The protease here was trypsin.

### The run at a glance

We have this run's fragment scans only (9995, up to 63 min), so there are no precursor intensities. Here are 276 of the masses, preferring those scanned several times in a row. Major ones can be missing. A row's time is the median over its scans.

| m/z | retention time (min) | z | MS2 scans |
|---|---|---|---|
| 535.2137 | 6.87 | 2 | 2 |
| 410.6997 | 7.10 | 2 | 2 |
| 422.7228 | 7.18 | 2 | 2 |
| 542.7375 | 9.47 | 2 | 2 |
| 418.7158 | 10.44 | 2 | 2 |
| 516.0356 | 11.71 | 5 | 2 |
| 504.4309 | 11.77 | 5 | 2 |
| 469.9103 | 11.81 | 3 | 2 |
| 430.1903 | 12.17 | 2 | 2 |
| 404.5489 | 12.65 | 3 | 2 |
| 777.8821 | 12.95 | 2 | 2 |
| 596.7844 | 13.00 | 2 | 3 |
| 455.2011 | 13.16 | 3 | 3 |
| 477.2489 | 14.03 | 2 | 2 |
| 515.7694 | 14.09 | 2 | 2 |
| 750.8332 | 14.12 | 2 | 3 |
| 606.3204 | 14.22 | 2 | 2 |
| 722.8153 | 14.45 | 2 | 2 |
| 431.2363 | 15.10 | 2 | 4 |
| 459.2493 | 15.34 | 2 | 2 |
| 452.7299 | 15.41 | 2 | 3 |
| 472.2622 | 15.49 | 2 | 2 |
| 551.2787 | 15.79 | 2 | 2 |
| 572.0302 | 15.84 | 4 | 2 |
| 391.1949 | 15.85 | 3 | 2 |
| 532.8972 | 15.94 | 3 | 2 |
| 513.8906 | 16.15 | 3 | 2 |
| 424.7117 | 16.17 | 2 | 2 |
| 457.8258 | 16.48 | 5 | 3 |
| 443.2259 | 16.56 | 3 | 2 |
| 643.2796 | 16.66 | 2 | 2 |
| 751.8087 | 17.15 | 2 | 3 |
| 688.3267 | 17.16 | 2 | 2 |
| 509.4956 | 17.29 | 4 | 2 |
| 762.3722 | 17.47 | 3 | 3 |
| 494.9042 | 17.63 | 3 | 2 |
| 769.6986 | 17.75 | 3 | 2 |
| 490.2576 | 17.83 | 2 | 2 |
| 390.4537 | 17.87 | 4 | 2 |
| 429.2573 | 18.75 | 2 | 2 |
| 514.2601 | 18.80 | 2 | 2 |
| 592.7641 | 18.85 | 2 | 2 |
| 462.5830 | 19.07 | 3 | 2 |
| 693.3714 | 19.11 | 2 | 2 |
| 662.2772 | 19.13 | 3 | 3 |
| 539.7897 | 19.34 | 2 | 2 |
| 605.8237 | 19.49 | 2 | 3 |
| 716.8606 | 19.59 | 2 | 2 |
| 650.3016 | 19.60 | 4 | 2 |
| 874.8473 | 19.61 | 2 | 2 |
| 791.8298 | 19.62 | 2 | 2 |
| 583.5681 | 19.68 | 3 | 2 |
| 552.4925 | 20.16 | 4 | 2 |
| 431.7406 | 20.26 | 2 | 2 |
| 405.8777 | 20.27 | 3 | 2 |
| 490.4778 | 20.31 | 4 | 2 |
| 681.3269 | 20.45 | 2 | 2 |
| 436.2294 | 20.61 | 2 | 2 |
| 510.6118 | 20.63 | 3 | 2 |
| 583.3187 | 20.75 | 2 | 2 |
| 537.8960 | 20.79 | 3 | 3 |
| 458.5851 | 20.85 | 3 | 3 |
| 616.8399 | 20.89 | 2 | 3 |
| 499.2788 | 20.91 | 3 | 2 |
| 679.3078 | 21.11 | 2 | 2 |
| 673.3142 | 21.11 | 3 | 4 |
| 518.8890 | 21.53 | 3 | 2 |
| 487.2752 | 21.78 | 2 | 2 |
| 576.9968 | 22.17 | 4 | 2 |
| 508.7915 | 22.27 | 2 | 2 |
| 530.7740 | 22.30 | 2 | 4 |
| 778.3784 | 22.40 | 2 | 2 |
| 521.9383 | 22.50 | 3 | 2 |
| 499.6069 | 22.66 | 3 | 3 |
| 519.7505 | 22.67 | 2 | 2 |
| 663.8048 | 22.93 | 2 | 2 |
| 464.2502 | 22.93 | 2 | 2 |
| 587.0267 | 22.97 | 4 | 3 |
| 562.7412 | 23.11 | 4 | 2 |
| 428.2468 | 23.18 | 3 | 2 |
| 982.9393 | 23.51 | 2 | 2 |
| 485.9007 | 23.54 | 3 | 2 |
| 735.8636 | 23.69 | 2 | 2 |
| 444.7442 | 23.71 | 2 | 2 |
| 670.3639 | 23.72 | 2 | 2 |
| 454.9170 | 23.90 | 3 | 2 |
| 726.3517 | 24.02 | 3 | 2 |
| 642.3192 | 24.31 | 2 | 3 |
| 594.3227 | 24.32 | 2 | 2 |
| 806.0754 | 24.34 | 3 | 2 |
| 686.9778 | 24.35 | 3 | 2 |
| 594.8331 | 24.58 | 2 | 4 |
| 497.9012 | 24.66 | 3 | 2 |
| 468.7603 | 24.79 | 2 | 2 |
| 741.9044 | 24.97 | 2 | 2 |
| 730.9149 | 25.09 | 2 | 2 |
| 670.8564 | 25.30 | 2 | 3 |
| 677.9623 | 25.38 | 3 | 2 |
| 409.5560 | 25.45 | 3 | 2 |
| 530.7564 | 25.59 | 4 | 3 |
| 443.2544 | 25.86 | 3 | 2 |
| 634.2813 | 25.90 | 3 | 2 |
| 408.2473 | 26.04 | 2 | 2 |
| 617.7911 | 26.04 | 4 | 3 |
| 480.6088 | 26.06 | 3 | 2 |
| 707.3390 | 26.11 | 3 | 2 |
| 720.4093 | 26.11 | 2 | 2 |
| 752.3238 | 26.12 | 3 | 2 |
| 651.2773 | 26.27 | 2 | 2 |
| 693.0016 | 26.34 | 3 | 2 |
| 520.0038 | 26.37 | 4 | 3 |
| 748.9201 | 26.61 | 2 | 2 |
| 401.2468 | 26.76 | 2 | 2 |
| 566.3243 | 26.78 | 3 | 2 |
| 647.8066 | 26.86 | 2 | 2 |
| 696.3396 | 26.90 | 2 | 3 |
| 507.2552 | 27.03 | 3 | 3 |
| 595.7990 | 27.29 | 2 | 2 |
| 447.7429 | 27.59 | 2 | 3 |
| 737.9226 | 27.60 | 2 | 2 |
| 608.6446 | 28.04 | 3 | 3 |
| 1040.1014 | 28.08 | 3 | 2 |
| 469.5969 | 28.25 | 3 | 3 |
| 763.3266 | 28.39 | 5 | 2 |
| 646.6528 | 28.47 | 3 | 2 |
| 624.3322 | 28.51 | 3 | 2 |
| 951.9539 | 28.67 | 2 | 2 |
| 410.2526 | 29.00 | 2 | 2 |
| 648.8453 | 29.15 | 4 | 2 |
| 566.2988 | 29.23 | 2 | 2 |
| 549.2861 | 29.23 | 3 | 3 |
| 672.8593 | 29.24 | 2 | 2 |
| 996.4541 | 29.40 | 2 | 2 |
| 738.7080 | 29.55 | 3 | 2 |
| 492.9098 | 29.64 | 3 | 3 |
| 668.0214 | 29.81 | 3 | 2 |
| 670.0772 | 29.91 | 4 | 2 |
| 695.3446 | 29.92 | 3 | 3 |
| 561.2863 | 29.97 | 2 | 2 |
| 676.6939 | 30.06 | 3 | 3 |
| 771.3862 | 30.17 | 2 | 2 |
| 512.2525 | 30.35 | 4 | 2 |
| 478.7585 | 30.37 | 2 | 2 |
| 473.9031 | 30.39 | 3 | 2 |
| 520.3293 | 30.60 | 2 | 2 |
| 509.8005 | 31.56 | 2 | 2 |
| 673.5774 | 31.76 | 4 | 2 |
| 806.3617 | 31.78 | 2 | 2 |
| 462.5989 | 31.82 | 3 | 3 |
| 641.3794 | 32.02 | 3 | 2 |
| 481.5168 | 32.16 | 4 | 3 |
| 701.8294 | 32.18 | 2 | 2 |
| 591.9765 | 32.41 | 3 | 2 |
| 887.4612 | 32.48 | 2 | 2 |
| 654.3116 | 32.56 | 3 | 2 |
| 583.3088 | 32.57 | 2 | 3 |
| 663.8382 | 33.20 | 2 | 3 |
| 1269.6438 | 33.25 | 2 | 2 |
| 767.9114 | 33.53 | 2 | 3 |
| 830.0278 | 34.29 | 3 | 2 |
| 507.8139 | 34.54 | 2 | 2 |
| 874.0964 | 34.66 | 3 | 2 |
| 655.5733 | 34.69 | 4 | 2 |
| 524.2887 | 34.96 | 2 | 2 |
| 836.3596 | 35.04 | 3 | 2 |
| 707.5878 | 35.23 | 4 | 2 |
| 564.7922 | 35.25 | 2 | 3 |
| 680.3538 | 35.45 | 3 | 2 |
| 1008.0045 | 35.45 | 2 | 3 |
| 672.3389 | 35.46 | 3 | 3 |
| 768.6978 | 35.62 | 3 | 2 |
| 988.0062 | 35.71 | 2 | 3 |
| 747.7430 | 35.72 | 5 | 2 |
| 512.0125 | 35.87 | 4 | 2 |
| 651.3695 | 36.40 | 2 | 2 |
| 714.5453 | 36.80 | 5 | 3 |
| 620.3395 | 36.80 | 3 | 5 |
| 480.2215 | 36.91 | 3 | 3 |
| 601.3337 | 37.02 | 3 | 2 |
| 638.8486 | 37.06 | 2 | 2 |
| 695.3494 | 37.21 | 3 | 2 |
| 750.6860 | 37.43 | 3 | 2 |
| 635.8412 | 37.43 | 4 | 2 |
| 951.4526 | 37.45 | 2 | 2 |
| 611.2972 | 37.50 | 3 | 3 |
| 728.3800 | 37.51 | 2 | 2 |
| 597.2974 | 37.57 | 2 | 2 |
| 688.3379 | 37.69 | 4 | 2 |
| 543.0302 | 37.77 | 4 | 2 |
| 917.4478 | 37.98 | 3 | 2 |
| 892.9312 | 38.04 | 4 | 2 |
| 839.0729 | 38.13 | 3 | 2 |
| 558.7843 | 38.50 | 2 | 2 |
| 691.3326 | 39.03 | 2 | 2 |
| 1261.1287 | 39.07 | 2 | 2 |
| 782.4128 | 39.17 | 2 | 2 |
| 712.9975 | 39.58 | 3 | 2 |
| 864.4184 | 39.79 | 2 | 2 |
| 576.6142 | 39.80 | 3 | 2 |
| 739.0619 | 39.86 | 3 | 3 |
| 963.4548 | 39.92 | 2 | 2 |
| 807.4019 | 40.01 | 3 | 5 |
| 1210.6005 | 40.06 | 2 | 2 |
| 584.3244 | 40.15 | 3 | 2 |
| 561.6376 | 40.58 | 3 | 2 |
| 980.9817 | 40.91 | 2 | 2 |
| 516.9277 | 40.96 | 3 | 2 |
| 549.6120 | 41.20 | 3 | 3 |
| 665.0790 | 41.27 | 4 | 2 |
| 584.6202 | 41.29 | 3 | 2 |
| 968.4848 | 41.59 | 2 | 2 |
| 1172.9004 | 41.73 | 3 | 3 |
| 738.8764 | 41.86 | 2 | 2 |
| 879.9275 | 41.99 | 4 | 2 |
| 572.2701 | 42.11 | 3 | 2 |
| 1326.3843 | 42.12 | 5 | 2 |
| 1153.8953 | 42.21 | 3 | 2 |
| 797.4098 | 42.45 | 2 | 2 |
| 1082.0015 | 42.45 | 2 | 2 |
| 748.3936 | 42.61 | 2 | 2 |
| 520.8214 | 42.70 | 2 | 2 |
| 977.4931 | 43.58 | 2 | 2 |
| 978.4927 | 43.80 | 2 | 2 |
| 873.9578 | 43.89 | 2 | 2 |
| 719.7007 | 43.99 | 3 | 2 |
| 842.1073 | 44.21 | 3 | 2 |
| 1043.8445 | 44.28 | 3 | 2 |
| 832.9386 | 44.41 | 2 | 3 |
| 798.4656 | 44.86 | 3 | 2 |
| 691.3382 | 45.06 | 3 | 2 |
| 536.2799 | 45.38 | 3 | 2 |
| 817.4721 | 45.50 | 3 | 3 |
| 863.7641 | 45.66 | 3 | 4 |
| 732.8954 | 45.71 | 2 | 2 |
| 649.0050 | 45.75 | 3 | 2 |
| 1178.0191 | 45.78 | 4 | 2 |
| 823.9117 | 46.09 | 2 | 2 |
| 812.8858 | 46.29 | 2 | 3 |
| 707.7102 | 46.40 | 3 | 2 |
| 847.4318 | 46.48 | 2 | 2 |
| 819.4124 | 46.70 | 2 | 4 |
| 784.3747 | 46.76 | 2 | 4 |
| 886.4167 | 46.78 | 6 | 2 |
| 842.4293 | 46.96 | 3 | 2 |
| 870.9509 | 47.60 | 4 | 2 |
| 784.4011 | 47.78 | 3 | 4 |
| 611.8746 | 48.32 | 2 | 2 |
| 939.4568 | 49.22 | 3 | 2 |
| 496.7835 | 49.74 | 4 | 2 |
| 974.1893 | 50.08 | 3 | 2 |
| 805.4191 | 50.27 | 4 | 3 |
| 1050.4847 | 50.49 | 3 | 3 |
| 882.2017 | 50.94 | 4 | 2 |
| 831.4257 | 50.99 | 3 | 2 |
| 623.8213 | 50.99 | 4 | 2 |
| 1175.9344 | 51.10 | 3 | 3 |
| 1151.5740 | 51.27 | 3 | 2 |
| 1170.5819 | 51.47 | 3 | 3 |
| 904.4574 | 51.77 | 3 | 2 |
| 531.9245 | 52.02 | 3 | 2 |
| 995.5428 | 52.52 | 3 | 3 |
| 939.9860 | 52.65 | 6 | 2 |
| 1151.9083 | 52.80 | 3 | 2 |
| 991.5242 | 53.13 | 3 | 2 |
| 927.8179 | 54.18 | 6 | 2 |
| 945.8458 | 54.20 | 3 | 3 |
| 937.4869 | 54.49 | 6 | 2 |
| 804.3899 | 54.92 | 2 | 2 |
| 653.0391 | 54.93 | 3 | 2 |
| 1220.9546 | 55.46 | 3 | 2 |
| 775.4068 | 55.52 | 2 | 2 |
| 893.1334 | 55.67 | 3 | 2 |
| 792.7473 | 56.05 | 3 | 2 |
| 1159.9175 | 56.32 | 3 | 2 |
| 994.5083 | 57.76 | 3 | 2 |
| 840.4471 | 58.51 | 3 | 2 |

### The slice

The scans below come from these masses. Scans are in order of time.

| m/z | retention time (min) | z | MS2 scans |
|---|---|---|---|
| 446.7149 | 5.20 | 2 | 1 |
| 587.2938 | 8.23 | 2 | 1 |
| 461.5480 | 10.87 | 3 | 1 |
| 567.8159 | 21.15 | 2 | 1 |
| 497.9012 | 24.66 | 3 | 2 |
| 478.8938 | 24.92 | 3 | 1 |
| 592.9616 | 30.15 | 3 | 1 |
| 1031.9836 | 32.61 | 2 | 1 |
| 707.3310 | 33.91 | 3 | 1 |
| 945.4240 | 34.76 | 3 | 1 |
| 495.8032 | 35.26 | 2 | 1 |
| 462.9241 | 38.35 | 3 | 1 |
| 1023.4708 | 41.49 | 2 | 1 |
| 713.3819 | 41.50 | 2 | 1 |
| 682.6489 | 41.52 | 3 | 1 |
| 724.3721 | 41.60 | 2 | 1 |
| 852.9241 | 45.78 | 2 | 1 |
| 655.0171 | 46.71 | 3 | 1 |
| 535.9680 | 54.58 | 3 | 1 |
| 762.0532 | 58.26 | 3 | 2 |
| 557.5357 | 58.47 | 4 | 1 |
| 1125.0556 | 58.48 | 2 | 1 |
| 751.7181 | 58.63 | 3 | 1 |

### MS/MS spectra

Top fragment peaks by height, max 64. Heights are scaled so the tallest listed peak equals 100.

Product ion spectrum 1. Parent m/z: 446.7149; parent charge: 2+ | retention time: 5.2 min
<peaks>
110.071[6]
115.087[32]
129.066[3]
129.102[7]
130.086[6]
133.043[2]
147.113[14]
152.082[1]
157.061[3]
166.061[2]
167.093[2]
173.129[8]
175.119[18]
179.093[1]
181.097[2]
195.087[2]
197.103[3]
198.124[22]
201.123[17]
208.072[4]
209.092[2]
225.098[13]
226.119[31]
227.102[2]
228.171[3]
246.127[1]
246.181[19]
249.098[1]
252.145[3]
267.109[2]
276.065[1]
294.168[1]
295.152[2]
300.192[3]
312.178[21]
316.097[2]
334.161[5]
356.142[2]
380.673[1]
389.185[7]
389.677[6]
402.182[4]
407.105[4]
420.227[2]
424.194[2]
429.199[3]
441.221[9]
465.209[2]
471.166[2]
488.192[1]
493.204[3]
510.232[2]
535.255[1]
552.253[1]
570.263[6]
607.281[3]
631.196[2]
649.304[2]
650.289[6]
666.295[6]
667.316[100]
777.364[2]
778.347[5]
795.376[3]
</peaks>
Identified fragments: 175.12 (y1), 312.18 (y2), 441.22 (y3), 570.26 (y4), 667.32 (y5), 334.16 (y5²⁺), 795.38 (y6), 226.12 (b2), 294.17 (y2-H2O), 295.15 (y2-NH3), 424.19 (y3-NH3), 552.25 (y4-H2O), 649.30 (y5-H2O), 650.29 (y5-NH3), 777.36 (y6-H2O), 778.35 (y6-NH3), 389.19 (y6-H2O²⁺), 389.68 (y6-NH3²⁺), 209.09 (b2-NH3), 198.12 (a2), 227.10 (internal-PE), 249.10 (internal-EH-H2O), 267.11 (internal-EH), 356.14 (internal-PEE), 493.20 (internal-PEEH), 110.07 (imm. H)
Rank 1: PQPEEHR
Estimated confidence: 0.99

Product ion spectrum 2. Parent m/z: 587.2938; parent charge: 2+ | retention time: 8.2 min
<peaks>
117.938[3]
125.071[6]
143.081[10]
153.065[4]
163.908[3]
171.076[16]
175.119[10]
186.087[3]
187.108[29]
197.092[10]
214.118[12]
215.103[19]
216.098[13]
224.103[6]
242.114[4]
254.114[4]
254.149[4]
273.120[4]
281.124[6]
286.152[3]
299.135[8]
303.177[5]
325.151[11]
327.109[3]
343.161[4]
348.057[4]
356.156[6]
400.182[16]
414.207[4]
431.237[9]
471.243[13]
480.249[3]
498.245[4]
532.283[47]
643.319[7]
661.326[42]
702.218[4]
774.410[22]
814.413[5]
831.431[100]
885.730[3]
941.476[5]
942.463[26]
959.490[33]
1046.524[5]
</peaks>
Identified fragments: 175.12 (y1), 303.18 (y2), 431.24 (y3), 532.28 (y4), 661.33 (y5), 774.41 (y6), 831.43 (y7), 959.49 (y8), 480.25 (y8²⁺), 1046.52 (y9), 215.10 (b2), 343.16 (b3), 400.18 (b4), 286.15 (y2-NH3), 414.21 (y3-NH3), 643.32 (y5-H2O), 941.48 (y8-H2O), 942.46 (y8-NH3), 471.24 (y8-H2O²⁺), 197.09 (b2-H2O), 325.15 (b3-H2O), 187.11 (a2), 186.09 (internal-QG), 216.10 (internal-SQ), 273.12 (internal-SQG)
Rank 1: [Delta:H(2)C(2)]-TSQGLETQQR
Estimated confidence: 0.85
Other contenders: something else (confidence 0.15)

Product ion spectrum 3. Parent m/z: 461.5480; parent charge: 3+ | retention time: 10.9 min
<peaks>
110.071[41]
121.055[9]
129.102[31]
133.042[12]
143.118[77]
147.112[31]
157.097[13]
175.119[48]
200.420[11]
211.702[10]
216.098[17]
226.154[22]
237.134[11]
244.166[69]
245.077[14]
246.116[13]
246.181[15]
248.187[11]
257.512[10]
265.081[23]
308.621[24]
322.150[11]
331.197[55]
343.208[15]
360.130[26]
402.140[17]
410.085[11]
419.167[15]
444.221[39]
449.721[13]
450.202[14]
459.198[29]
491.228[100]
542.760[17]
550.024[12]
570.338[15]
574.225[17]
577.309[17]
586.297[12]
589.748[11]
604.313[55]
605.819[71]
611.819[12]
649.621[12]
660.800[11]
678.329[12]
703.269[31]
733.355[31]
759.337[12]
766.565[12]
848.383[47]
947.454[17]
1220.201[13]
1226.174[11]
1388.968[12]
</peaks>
Identified fragments: 147.11 (y1), 244.17 (y2), 331.20 (y3), 491.23 (y4), 246.12 (y4²⁺), 604.31 (y5), 733.36 (y6), 848.38 (y7), 947.45 (y8), 542.76 (y9²⁺), 129.10 (y1-H2O), 226.15 (y2-H2O), 157.10 (y3-H2O²⁺), 586.30 (y5-H2O), 419.17 (b4-NH3), 322.15 (internal-PSH), 110.07 (imm. H), 133.04 (imm. C(cam))
Rank 1: NPSHVN[Deamidated]ELC[Carbamidomethyl]SPK
Estimated confidence: 0.99

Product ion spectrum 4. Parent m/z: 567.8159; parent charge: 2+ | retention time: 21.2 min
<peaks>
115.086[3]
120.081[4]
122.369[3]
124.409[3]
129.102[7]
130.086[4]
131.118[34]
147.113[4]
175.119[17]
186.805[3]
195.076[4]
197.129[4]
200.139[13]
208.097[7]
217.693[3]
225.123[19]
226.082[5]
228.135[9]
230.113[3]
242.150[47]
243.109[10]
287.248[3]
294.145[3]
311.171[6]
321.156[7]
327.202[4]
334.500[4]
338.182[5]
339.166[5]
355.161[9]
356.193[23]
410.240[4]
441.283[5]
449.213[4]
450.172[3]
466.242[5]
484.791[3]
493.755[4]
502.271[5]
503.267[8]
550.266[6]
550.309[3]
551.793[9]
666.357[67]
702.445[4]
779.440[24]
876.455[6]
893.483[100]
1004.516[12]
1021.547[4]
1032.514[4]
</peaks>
Identified fragments: 175.12 (y1), 338.18 (y2), 466.24 (y3), 666.36 (y5), 779.44 (y6), 893.48 (y7), 1021.55 (y8), 242.15 (b2), 356.19 (b3), 321.16 (y2-NH3), 449.21 (y3-NH3), 550.27 (y4-NH3), 876.46 (y7-NH3), 1004.52 (y8-NH3), 502.27 (y8-H2O²⁺), 225.12 (b2-NH3), 339.17 (b3-NH3), 200.14 (internal-NI-CO), 228.14 (internal-NI), 230.11 (internal-TQ), 243.11 (internal-QN), 327.20 (internal-NIV)
Rank 1: LQNIVTQYR
Estimated confidence: 0.99

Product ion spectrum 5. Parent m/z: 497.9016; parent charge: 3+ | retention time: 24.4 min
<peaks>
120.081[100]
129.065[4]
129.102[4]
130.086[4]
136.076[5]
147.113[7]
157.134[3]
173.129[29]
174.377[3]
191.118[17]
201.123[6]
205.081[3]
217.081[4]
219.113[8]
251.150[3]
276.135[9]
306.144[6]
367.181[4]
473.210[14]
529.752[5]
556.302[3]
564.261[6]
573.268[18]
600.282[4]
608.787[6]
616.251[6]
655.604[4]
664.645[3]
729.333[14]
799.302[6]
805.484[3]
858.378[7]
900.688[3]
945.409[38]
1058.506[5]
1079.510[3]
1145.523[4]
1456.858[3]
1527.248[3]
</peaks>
Identified fragments: 147.11 (y1), 616.25 (y4), 729.33 (y5), 858.38 (y6), 945.41 (y7), 473.21 (y7²⁺), 1058.51 (y8), 529.75 (y8²⁺), 1145.52 (y9), 573.27 (y9²⁺), 608.79 (y10²⁺), 129.07 (b2), 276.14 (b3), 129.10 (y1-H2O), 130.09 (y1-NH3), 564.26 (y9-H2O²⁺), 600.28 (y10-NH3²⁺), 173.13 (internal-SL-CO), 191.12 (internal-AF-CO), 201.12 (internal-SL), 217.08 (internal-SE), 219.11 (internal-AF), 306.14 (internal-FAS), 120.08 (imm. F)
Rank 1: GAFASLSELH[Carbamidomethyl]C[Carbamidomethyl]DK
Estimated confidence: 0.50
Other contenders: GAFASLSELHC[Carbamidomethyl]D[Carbamidomethyl]K (confidence 0.25); something else (confidence 0.25)

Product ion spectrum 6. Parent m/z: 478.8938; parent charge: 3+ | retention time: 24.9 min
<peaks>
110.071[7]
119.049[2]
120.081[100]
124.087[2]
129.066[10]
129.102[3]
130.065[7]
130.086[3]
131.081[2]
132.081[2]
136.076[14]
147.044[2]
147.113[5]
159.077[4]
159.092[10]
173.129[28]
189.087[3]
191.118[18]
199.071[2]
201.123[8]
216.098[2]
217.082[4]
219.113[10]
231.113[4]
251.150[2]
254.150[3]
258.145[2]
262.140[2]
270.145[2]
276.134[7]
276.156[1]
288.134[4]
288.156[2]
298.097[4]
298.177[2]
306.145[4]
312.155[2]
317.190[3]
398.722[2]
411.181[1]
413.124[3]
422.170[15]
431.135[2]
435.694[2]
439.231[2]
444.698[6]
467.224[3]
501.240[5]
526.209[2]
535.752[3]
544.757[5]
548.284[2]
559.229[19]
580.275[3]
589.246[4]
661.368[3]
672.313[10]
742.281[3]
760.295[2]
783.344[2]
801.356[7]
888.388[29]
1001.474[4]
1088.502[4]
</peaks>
Identified fragments: 147.11 (y1), 262.14 (y2), 422.17 (y3), 559.23 (y4), 672.31 (y5), 801.36 (y6), 888.39 (y7), 444.70 (y7²⁺), 1001.47 (y8), 501.24 (y8²⁺), 1088.50 (y9), 544.76 (y9²⁺), 580.28 (y10²⁺), 129.07 (b2), 276.13 (b3), 129.10 (y1-H2O), 130.09 (y1-NH3), 783.34 (y6-H2O), 435.69 (y7-H2O²⁺), 535.75 (y9-H2O²⁺), 131.08 (internal-AS-CO), 159.08 (internal-AS), 173.13 (internal-SL-CO), 189.09 (internal-SE-CO), 191.12 (internal-AF-CO), 199.07 (internal-SE-H2O), 201.12 (internal-SL), 217.08 (internal-SE), 219.11 (internal-AF), 251.15 (internal-LH), 270.15 (internal-SLS-H2O), 288.13 (internal-FAS-H2O), 288.16 (internal-SLS), 298.10 (internal-HC[Carbamidomethyl]), 306.15 (internal-FAS), 411.18 (internal-LHC[Carbamidomethyl]), 413.12 (internal-HC[Carbamidomethyl]D), 467.22 (internal-SELH), 526.21 (internal-LHC[Carbamidomethyl]D), 110.07 (imm. H), 120.08 (imm. F)
Rank 1: GAFASLSELHC[Carbamidomethyl]DK
Estimated confidence: 0.99

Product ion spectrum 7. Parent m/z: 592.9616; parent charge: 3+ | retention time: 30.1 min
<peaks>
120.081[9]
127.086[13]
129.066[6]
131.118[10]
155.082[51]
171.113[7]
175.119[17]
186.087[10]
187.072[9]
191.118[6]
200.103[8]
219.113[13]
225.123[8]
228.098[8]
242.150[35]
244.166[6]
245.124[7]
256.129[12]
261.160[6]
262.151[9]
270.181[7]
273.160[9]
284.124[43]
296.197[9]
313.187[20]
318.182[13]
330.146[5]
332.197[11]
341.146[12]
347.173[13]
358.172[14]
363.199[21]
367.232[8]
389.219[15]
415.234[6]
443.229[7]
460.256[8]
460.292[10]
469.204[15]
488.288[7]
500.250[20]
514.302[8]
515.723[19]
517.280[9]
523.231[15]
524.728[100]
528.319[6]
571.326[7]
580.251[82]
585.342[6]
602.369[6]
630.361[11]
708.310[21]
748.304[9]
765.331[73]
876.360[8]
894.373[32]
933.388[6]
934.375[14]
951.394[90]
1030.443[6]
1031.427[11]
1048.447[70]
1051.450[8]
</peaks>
Identified fragments: 175.12 (y1), 262.15 (y2), 363.20 (y3), 523.23 (y4), 580.25 (y5), 708.31 (y6), 765.33 (y7), 894.37 (y8), 951.39 (y9), 1048.45 (y10), 524.73 (y10²⁺), 242.15 (b2), 313.19 (b3), 460.26 (b4), 630.36 (b6), 245.12 (y2-NH3), 748.30 (y7-NH3), 876.36 (y8-H2O), 933.39 (y9-H2O), 934.38 (y9-NH3), 1030.44 (y10-H2O), 1031.43 (y10-NH3), 515.72 (y10-H2O²⁺), 225.12 (b2-NH3), 443.23 (b4-NH3), 602.37 (a6), 127.09 (internal-PG-CO), 155.08 (internal-PG), 171.11 (internal-LG), 186.09 (internal-GQ), 187.07 (internal-GE), 191.12 (internal-AF-CO), 200.10 (internal-QA), 219.11 (internal-AF), 261.16 (internal-FL), 270.18 (internal-LGV), 284.12 (internal-PGE), 318.18 (internal-FLG), 332.20 (internal-AFL), 341.15 (internal-PGEG), 347.17 (internal-QAF), 367.23 (internal-LGVP), 389.22 (internal-AFLG), 469.20 (internal-PGEGQ), 120.08 (imm. F)
Rank 1: LQAFLGVPGEGQGC[Carbamidomethyl]TSR
Estimated confidence: 0.99

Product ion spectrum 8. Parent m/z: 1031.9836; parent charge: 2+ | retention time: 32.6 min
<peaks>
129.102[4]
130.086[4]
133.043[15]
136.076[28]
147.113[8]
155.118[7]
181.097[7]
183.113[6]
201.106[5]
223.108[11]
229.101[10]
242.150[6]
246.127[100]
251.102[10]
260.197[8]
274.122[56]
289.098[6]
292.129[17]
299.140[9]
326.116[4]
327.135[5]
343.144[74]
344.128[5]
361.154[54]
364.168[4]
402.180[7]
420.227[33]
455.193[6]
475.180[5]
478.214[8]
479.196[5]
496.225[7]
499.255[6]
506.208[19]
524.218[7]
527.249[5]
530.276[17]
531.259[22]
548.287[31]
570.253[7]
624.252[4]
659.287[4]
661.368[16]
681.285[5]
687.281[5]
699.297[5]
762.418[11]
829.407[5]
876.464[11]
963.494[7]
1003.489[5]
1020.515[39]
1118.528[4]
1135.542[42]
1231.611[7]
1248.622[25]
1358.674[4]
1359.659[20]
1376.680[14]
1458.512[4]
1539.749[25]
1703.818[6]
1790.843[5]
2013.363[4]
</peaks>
Identified fragments: 147.11 (y1), 260.20 (y2), 420.23 (y3), 548.29 (y4), 661.37 (y5), 762.42 (y6), 876.46 (y7), 963.49 (y8), 1020.52 (y9), 1135.54 (y10), 1248.62 (y11), 1376.68 (y12), 1539.75 (y13), 274.12 (b2), 361.15 (b3), 524.22 (b4), 687.28 (b5), 129.10 (y1-H2O), 130.09 (y1-NH3), 530.28 (y4-H2O), 531.26 (y4-NH3), 1003.49 (y9-NH3), 1358.67 (y12-H2O), 1359.66 (y12-NH3), 343.14 (b3-H2O), 506.21 (b4-H2O), 133.04 (a1), 246.13 (a2), 496.23 (a4), 659.29 (a5), 223.11 (internal-SY-CO), 242.15 (internal-QL), 251.10 (internal-SY), 289.10 (internal-QC[Carbamidomethyl]), 292.13 (internal-YQ), 299.14 (internal-YY-CO), 327.14 (internal-YY), 402.18 (internal-IQC[Carbamidomethyl]), 455.19 (internal-YYQ), 527.25 (internal-LSYY), 136.08 (imm. Y)
Rank 1: C[Carbamidomethyl]LSYYQLDGSNTIQC[Carbamidomethyl]IK
Estimated confidence: 0.99

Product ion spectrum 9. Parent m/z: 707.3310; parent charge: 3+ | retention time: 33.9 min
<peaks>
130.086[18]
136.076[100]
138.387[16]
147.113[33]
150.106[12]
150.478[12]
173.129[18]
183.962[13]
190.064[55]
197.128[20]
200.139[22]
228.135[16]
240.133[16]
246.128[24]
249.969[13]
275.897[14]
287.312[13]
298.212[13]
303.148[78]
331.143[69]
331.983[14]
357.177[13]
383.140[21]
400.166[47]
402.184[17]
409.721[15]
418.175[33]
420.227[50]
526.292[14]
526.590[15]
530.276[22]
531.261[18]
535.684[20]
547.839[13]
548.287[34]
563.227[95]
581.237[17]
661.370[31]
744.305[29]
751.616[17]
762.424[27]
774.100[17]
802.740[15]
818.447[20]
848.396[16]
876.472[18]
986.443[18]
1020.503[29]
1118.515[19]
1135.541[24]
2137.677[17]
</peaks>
Compared with scan 8, the neutral mass is about 57.02 Da heavier. Recurring here: that scan's y1, y3, y4, y5, y6, y9 and y10. Shifted by that mass: scan 8's b2 to 331.14, b3 to 418.18, b4 to 581.24, b5 to 744.31.
Identified fragments: 147.11 (y1), 420.23 (y3), 548.29 (y4), 661.37 (y5), 762.42 (y6), 1020.50 (y9), 1135.54 (y10), 331.14 (b2), 418.18 (b3), 581.24 (b4), 744.31 (b5), 130.09 (y1-NH3), 530.28 (y4-H2O), 531.26 (y4-NH3), 1118.52 (y10-NH3), 400.17 (b3-H2O), 563.23 (b4-H2O), 190.06 (a1), 303.15 (a2), 357.18 (internal-QLD), 402.18 (internal-IQC[Carbamidomethyl]), 136.08 (imm. Y)
Rank 1: [Carbamidomethyl]-C[Carbamidomethyl]LSYYQLDGSNTIQC[Carbamidomethyl]IK
Estimated confidence: 0.75
Other contenders: something else (confidence 0.25)

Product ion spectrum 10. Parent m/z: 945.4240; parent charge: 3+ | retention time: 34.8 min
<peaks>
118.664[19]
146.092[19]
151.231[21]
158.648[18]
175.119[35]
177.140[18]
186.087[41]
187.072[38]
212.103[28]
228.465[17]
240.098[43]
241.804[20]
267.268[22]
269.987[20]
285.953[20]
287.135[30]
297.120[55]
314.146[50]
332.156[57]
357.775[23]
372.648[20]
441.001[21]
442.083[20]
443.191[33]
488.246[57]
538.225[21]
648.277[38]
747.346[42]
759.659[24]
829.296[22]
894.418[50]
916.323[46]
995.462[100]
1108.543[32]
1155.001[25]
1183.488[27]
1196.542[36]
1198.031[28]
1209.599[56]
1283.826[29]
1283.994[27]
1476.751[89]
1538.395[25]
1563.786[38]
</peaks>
Identified fragments: 175.12 (y1), 488.25 (y4), 648.28 (y5), 747.35 (y6), 894.42 (y7), 995.46 (y8), 1108.54 (y9), 1209.60 (y10), 1476.75 (y13), 1563.79 (y14), 1196.54 (y21²⁺), 187.07 (b2), 443.19 (b5), 287.14 (y2-NH3), 240.10 (b3-H2O), 297.12 (b4-H2O), 186.09 (internal-GQ), 314.15 (internal-GAGQ)
Rank 1: EGAGQPDFC[Carbamidomethyl]DGHSPAVTITFVC[Carbamidomethyl]PSER
Estimated confidence: 0.90

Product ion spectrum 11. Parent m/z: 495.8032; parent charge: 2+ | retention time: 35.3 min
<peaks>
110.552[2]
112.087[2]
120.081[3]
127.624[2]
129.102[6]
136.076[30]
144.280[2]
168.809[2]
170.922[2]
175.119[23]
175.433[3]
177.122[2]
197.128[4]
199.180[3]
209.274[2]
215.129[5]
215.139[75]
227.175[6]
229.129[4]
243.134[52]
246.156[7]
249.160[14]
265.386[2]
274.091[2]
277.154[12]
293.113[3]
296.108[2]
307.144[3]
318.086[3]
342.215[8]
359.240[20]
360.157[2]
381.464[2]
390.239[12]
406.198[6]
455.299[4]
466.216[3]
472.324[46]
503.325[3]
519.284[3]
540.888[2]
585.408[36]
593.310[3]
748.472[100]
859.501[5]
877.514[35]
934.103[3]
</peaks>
Identified fragments: 175.12 (y1), 246.16 (y2), 359.24 (y3), 472.32 (y4), 585.41 (y5), 748.47 (y6), 877.51 (y7), 243.13 (b2), 406.20 (b3), 519.28 (b4), 229.13 (y2-NH3), 342.22 (y3-NH3), 455.30 (y4-NH3), 859.50 (y7-H2O), 215.14 (a2), 199.18 (internal-LL-CO), 227.18 (internal-LL), 249.16 (internal-YL-CO), 277.15 (internal-YL), 293.11 (internal-EY), 390.24 (internal-YLL), 503.33 (internal-YLLL), 112.09 (imm. R-NH3), 136.08 (imm. Y)
Rank 1: LEYLLLAR
Estimated confidence: 0.99

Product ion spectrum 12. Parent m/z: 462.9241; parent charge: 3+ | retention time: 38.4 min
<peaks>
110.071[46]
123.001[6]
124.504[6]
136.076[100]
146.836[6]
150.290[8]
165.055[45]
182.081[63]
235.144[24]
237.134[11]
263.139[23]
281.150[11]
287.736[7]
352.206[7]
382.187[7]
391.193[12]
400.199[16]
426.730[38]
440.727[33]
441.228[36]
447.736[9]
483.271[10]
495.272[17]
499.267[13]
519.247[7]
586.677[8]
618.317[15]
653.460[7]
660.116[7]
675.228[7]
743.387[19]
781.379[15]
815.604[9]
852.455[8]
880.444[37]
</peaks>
Identified fragments: 182.08 (y1), 281.15 (y2), 263.14 (b2), 499.27 (b4), 743.39 (b6), 880.44 (b7), 440.73 (b7²⁺), 235.14 (a2), 852.46 (a7), 237.13 (internal-VH), 382.19 (internal-HPF), 400.20 (internal-YVH), 495.27 (internal-PFHL), 519.25 (internal-HPFH), 110.07 (imm. H), 136.08 (imm. Y), 441.23 (b7²⁺ 13C)
Rank 1: VYVHPFHLLVY
Estimated confidence: 0.98

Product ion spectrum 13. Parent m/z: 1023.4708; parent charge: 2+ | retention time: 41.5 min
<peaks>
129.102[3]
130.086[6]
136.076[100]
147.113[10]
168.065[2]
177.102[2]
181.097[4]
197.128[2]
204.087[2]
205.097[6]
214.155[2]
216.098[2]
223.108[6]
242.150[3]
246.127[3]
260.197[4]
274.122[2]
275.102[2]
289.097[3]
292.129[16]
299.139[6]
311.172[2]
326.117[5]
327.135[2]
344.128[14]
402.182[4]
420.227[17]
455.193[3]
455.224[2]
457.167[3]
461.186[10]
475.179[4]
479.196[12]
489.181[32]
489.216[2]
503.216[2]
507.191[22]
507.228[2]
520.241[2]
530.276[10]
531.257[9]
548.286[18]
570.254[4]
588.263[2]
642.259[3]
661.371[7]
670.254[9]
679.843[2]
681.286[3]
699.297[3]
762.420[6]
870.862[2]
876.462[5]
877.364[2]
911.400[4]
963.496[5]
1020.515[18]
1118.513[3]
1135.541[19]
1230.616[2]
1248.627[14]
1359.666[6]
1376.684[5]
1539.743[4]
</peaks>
Against scan 8, this peptide measures about 17.03 Da lighter. Shared peaks include that scan's y6, y7, y8, y9, y10, y11, y12 and y13. Shifted by that mass: scan 8's b3 to 344.13, b4 to 507.19, b5 to 670.25.
Identified fragments: 147.11 (y1), 260.20 (y2), 420.23 (y3), 548.29 (y4), 661.37 (y5), 762.42 (y6), 876.46 (y7), 963.50 (y8), 1020.52 (y9), 1135.54 (y10), 1248.63 (y11), 1376.68 (y12), 1539.74 (y13), 344.13 (b3), 507.19 (b4), 670.25 (b5), 911.40 (b7), 129.10 (y1-H2O), 130.09 (y1-NH3), 530.28 (y4-H2O), 531.26 (y4-NH3), 1118.51 (y10-NH3), 1230.62 (y11-H2O), 1359.67 (y12-NH3), 679.84 (y12-H2O²⁺), 326.12 (b3-H2O), 489.18 (b4-H2O), 479.20 (a4), 642.26 (a5), 214.16 (internal-QL-CO), 216.10 (internal-NT), 242.15 (internal-QL), 246.13 (internal-C[Carbamidomethyl]I-CO), 274.12 (internal-C[Carbamidomethyl]I), 289.10 (internal-QC[Carbamidomethyl]), 292.13 (internal-YQ), 299.14 (internal-YY-CO), 327.14 (internal-YY), 402.18 (internal-IQC[Carbamidomethyl]), 455.19 (internal-YYQ), 520.24 (internal-YQLD), 136.08 (imm. Y)
Rank 1: C[Pyro-carbamidomethyl]LSYYQLDGSNTIQC[Carbamidomethyl]IK
Estimated confidence: 0.70
Other contenders: something else (confidence 0.30)

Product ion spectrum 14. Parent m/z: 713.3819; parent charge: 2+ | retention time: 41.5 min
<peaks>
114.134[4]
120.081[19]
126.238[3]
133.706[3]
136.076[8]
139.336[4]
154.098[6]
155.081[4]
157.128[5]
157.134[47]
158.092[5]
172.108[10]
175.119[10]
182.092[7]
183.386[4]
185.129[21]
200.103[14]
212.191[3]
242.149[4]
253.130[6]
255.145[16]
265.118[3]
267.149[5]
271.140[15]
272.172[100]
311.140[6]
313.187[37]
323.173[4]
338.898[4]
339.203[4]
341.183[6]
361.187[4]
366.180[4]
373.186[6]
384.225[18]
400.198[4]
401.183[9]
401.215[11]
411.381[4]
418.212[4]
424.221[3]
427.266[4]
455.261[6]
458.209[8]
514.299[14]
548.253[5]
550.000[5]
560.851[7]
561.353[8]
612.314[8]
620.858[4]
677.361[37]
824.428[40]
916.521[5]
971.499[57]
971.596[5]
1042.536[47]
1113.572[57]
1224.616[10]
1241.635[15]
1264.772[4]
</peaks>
Identified fragments: 175.12 (y1), 272.17 (y2), 401.22 (y3), 514.30 (y4), 677.36 (y5), 824.43 (y6), 971.50 (y7), 1042.54 (y8), 1113.57 (y9), 1241.64 (y10), 185.13 (b2), 313.19 (b3), 384.23 (b4), 455.26 (b5), 158.09 (y1-NH3), 255.15 (y2-NH3), 1224.62 (y10-NH3), 612.31 (y10-H2O²⁺), 157.13 (a2), 427.27 (a5), 172.11 (internal-QA-CO), 200.10 (internal-QA), 242.15 (internal-IQ), 271.14 (internal-QAA), 311.14 (internal-FY), 366.18 (internal-AFF), 424.22 (internal-FYL), 458.21 (internal-FFY), 120.08 (imm. F), 136.08 (imm. Y)
Rank 1: AIQAAFFYLEPR
Estimated confidence: 0.99

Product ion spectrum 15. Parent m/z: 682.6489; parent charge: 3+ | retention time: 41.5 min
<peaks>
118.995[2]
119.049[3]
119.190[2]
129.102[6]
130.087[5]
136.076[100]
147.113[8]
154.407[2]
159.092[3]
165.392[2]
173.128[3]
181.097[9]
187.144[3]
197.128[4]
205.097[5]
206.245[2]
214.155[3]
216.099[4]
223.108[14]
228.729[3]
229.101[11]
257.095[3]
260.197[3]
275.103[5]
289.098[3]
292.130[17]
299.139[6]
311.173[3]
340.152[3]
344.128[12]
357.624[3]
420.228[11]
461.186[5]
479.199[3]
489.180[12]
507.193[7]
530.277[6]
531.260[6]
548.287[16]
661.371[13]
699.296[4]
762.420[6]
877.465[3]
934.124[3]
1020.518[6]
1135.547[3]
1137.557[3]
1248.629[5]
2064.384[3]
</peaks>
Against scan 8, the neutral mass is about 17.03 Da lighter. The peaks in common include scan 8's y2, y3, y4, y5, y6, y9, y10 and y11. Shifted by that mass: that scan's b2 to 257.10, b3 to 344.13, b4 to 507.19.
Identified fragments: 147.11 (y1), 260.20 (y2), 420.23 (y3), 548.29 (y4), 661.37 (y5), 762.42 (y6), 1020.52 (y9), 1135.55 (y10), 1248.63 (y11), 257.10 (b2), 344.13 (b3), 507.19 (b4), 129.10 (y1-H2O), 130.09 (y1-NH3), 530.28 (y4-H2O), 531.26 (y4-NH3), 489.18 (b4-H2O), 229.10 (a2), 479.20 (a4), 216.10 (internal-NT), 289.10 (internal-QC[Carbamidomethyl]), 292.13 (internal-YQ), 136.08 (imm. Y)
Rank 1: C[Pyro-carbamidomethyl]LSYYQLDGSNTIQC[Carbamidomethyl]IK
Estimated confidence: 0.75
Other contenders: something else (confidence 0.25)

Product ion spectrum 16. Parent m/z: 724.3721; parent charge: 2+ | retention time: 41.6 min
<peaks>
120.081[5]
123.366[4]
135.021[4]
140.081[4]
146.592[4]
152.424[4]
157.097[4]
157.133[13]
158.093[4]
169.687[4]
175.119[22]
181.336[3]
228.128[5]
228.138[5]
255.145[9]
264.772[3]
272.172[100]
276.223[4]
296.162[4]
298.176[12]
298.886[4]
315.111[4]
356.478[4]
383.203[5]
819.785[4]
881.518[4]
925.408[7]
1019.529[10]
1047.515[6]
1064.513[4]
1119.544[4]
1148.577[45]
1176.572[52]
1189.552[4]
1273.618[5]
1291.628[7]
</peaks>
Identified fragments: 175.12 (y1), 272.17 (y2), 1119.54 (y10), 1291.63 (y12), 1176.57 (b11), 1273.62 (b12), 158.09 (y1-NH3), 255.15 (y2-NH3), 1148.58 (a11), 296.16 (internal-PTP)
Rank 1: RATTWTSSSPTPR
Estimated confidence: 0.25
Other contenders: something else (confidence 0.75)

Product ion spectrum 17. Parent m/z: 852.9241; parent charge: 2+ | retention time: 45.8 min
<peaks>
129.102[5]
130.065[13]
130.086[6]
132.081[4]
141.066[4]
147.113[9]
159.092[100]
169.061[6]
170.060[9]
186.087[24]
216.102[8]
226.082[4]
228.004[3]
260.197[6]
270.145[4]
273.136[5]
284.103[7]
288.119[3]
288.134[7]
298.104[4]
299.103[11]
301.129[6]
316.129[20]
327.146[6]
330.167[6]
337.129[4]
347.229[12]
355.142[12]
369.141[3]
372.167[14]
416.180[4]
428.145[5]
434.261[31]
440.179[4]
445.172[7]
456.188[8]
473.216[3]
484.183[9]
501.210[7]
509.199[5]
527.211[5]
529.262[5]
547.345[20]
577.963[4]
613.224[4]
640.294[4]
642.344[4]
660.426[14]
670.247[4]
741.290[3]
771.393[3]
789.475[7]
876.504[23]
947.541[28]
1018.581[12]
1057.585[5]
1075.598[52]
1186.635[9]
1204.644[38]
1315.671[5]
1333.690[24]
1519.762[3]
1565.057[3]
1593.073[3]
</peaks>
Identified fragments: 147.11 (y1), 260.20 (y2), 347.23 (y3), 434.26 (y4), 547.35 (y5), 660.43 (y6), 789.48 (y7), 876.50 (y8), 947.54 (y9), 1018.58 (y10), 1075.60 (y11), 1204.64 (y12), 1333.69 (y13), 1519.76 (y14), 186.09 (b2), 372.17 (b3), 501.21 (b4), 129.10 (y1-H2O), 130.09 (y1-NH3), 1057.59 (y11-H2O), 1186.64 (y12-H2O), 1315.67 (y13-H2O), 169.06 (b2-NH3), 355.14 (b3-NH3), 484.18 (b4-NH3), 613.22 (b5-NH3), 670.25 (b6-NH3), 741.29 (b7-NH3), 473.22 (a4), 273.14 (internal-NW-CO), 288.12 (internal-ASE), 288.13 (internal-WE-CO), 301.13 (internal-NW), 316.13 (internal-WE), 330.17 (internal-SEL), 445.17 (internal-WEE), 159.09 (imm. W)
Rank 1: ANWEEGAASELLSSLK
Estimated confidence: 0.99

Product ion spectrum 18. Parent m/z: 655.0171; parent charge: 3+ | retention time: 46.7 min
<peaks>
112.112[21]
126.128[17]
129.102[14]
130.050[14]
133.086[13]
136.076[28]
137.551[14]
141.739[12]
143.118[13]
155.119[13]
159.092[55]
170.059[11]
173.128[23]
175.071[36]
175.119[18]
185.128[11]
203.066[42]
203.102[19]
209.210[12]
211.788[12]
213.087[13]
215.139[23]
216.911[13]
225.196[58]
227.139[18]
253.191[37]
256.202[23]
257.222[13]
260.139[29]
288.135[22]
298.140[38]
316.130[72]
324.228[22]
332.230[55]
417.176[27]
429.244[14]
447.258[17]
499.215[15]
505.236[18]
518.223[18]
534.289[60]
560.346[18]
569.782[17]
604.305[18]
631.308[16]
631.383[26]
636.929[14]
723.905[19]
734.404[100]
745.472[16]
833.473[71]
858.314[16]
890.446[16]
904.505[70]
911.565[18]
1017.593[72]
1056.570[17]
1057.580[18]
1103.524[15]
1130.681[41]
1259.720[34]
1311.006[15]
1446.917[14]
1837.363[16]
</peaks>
Identified fragments: 332.23 (y2), 447.26 (y3), 534.29 (y4), 734.40 (y6), 833.47 (y7), 904.51 (y8), 1017.59 (y9), 1130.68 (y10), 1259.72 (y11), 203.07 (b2), 129.10 (y1-H2O), 429.24 (y3-H2O), 298.14 (b3-H2O), 175.07 (a2), 185.13 (internal-LA), 203.10 (internal-TT), 215.14 (internal-IT), 260.14 (internal-TW-CO), 288.14 (internal-TW), 316.13 (internal-WE), 417.18 (internal-TWE), 518.22 (internal-TTWE), 159.09 (imm. W)
Rank 1: DSITTWEILAVSLSDK[Carbamidomethyl]K
Estimated confidence: 0.70
Other contenders: something else (confidence 0.30)

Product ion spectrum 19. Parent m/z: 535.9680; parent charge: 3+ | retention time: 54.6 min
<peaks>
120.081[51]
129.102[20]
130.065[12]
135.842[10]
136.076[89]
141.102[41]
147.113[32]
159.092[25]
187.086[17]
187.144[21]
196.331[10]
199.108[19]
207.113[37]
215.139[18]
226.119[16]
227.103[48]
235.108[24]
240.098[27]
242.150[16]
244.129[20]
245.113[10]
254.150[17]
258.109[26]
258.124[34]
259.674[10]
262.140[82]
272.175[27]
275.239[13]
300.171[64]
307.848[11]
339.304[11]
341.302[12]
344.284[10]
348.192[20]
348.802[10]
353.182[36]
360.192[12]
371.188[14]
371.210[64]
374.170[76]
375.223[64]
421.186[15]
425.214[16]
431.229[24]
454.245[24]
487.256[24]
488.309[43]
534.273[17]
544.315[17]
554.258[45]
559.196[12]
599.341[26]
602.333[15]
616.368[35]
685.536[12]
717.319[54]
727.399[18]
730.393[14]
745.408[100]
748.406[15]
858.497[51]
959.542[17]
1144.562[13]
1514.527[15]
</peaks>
Identified fragments: 147.11 (y1), 262.14 (y2), 375.22 (y3), 488.31 (y4), 616.37 (y5), 745.41 (y6), 858.50 (y7), 959.54 (y8), 300.17 (b2), 371.21 (b3), 534.27 (b4), 748.41 (b6), 129.10 (y1-H2O), 244.13 (y2-H2O), 245.11 (y2-NH3), 599.34 (y5-NH3), 727.40 (y6-H2O), 730.39 (b6-H2O), 272.18 (a2), 187.14 (internal-LT-CO), 207.11 (internal-AY-CO), 215.14 (internal-LT), 235.11 (internal-AY), 240.10 (internal-EQ-H2O), 242.15 (internal-QL), 258.11 (internal-EQ), 258.12 (internal-WA), 348.19 (internal-AYL), 421.19 (internal-WAY), 136.08 (imm. Y), 159.09 (imm. W)
Rank 1: LWAYLTIEQLLDK
Estimated confidence: 0.99

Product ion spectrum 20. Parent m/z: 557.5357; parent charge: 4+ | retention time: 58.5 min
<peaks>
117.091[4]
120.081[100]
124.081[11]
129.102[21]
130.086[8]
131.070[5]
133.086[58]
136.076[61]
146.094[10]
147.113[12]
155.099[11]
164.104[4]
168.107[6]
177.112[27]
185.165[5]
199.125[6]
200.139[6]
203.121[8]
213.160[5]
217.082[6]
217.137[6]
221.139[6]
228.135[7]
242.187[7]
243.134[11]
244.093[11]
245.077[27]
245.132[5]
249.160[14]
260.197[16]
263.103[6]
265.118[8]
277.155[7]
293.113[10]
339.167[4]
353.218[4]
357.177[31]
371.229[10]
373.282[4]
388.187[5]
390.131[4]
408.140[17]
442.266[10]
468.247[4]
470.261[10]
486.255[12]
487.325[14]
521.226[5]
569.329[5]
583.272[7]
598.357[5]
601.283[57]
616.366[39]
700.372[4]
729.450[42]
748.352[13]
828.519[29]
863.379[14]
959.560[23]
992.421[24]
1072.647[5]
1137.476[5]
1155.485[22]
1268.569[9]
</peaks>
Identified fragments: 147.11 (y1), 260.20 (y2), 373.28 (y3), 487.33 (y4), 616.37 (y5), 729.45 (y6), 828.52 (y7), 959.56 (y8), 1072.65 (y9), 242.19 (b2), 371.23 (b3), 486.26 (b4), 601.28 (b5), 748.35 (b6), 863.38 (b7), 992.42 (b8), 1155.49 (b9), 1268.57 (b10), 129.10 (y1-H2O), 130.09 (y1-NH3), 598.36 (y5-H2O), 353.22 (b3-H2O), 177.11 (b3-H2O²⁺), 468.25 (b4-H2O), 583.27 (b5-H2O), 1137.48 (b9-H2O), 185.17 (internal-VI-CO), 200.14 (internal-NI-CO), 213.16 (internal-VI), 217.08 (internal-ED-CO), 217.14 (internal-IM-CO), 228.14 (internal-NI), 243.13 (internal-LE), 244.09 (internal-EN), 245.08 (internal-ED), 245.13 (internal-IM), 249.16 (internal-YI-CO), 263.10 (internal-DF), 265.12 (internal-EY-CO), 277.16 (internal-YI), 293.11 (internal-EY), 339.17 (internal-IEN-H2O), 357.18 (internal-IEN), 390.13 (internal-DEY-H2O), 408.14 (internal-DEY), 470.26 (internal-IENI), 521.23 (internal-DEYI), 120.08 (imm. F), 136.08 (imm. Y)
Rank 1: KLEDDFDEYIMVIENIIK
Estimated confidence: 0.99

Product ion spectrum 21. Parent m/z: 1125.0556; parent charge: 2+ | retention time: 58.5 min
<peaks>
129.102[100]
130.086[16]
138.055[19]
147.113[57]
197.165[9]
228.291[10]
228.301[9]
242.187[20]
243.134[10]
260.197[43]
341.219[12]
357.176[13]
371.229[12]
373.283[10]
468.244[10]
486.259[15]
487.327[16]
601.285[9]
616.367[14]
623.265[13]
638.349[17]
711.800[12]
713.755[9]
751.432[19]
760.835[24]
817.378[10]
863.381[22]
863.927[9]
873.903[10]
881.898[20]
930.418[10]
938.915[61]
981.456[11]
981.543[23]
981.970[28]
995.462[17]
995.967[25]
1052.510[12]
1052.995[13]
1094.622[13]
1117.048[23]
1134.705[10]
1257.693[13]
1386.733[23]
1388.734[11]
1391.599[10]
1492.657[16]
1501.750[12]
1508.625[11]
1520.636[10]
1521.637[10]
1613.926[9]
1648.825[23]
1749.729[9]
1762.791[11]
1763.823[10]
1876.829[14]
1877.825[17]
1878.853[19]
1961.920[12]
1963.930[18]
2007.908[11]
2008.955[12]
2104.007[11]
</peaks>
Identified fragments: no assignments
Rank 1: unknown

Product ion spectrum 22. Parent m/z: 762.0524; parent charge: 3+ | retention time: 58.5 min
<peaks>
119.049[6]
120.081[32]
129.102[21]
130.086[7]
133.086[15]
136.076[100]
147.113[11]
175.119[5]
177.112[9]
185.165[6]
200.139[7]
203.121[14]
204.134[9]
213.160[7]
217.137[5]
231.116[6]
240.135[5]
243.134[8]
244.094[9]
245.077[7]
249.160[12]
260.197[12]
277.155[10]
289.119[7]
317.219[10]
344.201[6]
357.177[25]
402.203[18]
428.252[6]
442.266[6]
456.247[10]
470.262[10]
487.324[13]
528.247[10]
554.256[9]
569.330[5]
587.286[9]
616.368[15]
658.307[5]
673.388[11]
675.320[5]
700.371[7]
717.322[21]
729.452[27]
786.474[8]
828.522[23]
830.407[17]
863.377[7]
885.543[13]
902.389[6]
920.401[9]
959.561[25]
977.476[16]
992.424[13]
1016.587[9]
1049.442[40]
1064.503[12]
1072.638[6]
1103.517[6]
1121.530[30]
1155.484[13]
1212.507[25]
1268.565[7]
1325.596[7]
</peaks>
Identified fragments: 147.11 (y1), 260.20 (y2), 487.32 (y4), 616.37 (y5), 729.45 (y6), 828.52 (y7), 959.56 (y8), 1072.64 (y9), 428.25 (b3), 658.31 (b5), 920.40 (b7), 1049.44 (b8), 1212.51 (b9), 1325.60 (b10), 129.10 (y1-H2O), 130.09 (y1-NH3), 902.39 (b7-H2O), 185.17 (internal-VI-CO), 203.12 (internal-MV-CO), 213.16 (internal-VI), 231.12 (internal-MV), 243.13 (internal-IE), 244.09 (internal-EN), 245.08 (internal-DE), 249.16 (internal-YI-CO), 277.16 (internal-YI), 344.20 (internal-IMV), 357.18 (internal-IEN), 456.25 (internal-VIEN), 470.26 (internal-IENI), 120.08 (imm. F), 136.08 (imm. Y)
Rank 1: KLE[Carbamidomethyl]DDFDEYIMVIENIIK
Estimated confidence: 0.40
Other contenders: [Carbamidomethyl]-KLEDDFDEYIMVIENIIK (confidence 0.05); KLED[Carbamidomethyl]DFDEYIMVIENIIK (confidence 0.05); KLEDD[Carbamidomethyl]FDEYIMVIENIIK (confidence 0.05); something else (confidence 0.45)

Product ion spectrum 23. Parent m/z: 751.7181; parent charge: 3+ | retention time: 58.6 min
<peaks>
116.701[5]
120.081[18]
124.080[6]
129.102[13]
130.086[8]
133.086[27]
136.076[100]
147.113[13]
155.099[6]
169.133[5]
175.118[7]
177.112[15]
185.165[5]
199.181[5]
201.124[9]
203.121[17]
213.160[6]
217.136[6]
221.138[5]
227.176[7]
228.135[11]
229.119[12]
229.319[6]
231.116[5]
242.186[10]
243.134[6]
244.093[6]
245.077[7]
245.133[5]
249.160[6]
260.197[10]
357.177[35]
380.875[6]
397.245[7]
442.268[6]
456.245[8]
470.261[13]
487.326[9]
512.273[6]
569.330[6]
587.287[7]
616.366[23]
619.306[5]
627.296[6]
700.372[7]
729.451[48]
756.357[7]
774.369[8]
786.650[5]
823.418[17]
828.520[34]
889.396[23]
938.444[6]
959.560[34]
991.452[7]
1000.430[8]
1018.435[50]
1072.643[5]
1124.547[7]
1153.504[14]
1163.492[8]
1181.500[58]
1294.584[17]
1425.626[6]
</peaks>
Identified fragments: 147.11 (y1), 260.20 (y2), 487.33 (y4), 616.37 (y5), 729.45 (y6), 828.52 (y7), 959.56 (y8), 1072.64 (y9), 397.25 (b3), 512.27 (b4), 627.30 (b5), 774.37 (b6), 889.40 (b7), 1018.44 (b8), 1181.50 (b9), 1294.58 (b10), 1425.63 (b11), 129.10 (y1-H2O), 130.09 (y1-NH3), 242.19 (y2-H2O), 756.36 (b6-H2O), 1000.43 (b8-H2O), 1163.49 (b9-H2O), 1153.50 (a9), 185.17 (internal-VI-CO), 199.18 (internal-II-CO), 203.12 (internal-MV-CO), 213.16 (internal-VI), 217.14 (internal-IM-CO), 227.18 (internal-II), 228.14 (internal-NI), 231.12 (internal-MV), 243.13 (internal-LE), 244.09 (internal-EN), 245.08 (internal-ED), 245.13 (internal-IM), 357.18 (internal-IEN), 456.25 (internal-VIEN), 470.26 (internal-IENI), 120.08 (imm. F), 136.08 (imm. Y)
Rank 1: [Delta:H(2)C(2)]-KLEDDFDEYIMVIENIIK
Estimated confidence: 0.40
Other contenders: something else (confidence 0.60)

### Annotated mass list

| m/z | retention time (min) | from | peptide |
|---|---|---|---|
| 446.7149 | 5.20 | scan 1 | PQPEEHR |
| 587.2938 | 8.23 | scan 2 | [Delta:H(2)C(2)]-TSQGLETQQR |
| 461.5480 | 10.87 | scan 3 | NPSHVN[Deamidated]ELC[Carbamidomethyl]SPK |
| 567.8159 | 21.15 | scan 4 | LQNIVTQYR |
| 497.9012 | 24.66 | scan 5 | GAFASLSELH[Carbamidomethyl]C[Carbamidomethyl]DK (only a guess) |
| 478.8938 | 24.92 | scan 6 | GAFASLSELHC[Carbamidomethyl]DK |
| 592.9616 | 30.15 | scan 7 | LQAFLGVPGEGQGC[Carbamidomethyl]TSR |
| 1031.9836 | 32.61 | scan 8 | C[Carbamidomethyl]LSYYQLDGSNTIQC[Carbamidomethyl]IK |
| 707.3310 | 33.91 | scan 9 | [Carbamidomethyl]-C[Carbamidomethyl]LSYYQLDGSNTIQC[Carbamidomethyl]IK (uncertain) |
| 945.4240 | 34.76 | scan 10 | EGAGQPDFC[Carbamidomethyl]DGHSPAVTITFVC[Carbamidomethyl]PSER |
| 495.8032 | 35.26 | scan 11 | LEYLLLAR |
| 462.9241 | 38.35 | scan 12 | VYVHPFHLLVY |
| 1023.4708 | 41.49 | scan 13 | C[Pyro-carbamidomethyl]LSYYQLDGSNTIQC[Carbamidomethyl]IK (uncertain) |
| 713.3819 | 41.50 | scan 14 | AIQAAFFYLEPR |
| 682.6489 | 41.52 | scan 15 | C[Pyro-carbamidomethyl]LSYYQLDGSNTIQC[Carbamidomethyl]IK (uncertain) |
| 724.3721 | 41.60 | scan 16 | RATTWTSSSPTPR (only a guess) |
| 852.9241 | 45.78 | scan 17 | ANWEEGAASELLSSLK |
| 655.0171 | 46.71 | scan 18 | DSITTWEILAVSLSDK[Carbamidomethyl]K (uncertain) |
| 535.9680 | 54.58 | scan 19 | LWAYLTIEQLLDK |
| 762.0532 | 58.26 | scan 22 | KLE[Carbamidomethyl]DDFDEYIMVIENIIK (only a guess) |
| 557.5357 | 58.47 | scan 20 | KLEDDFDEYIMVIENIIK |
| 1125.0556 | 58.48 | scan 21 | no label |
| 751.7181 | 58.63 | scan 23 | [Delta:H(2)C(2)]-KLEDDFDEYIMVIENIIK (only a guess) |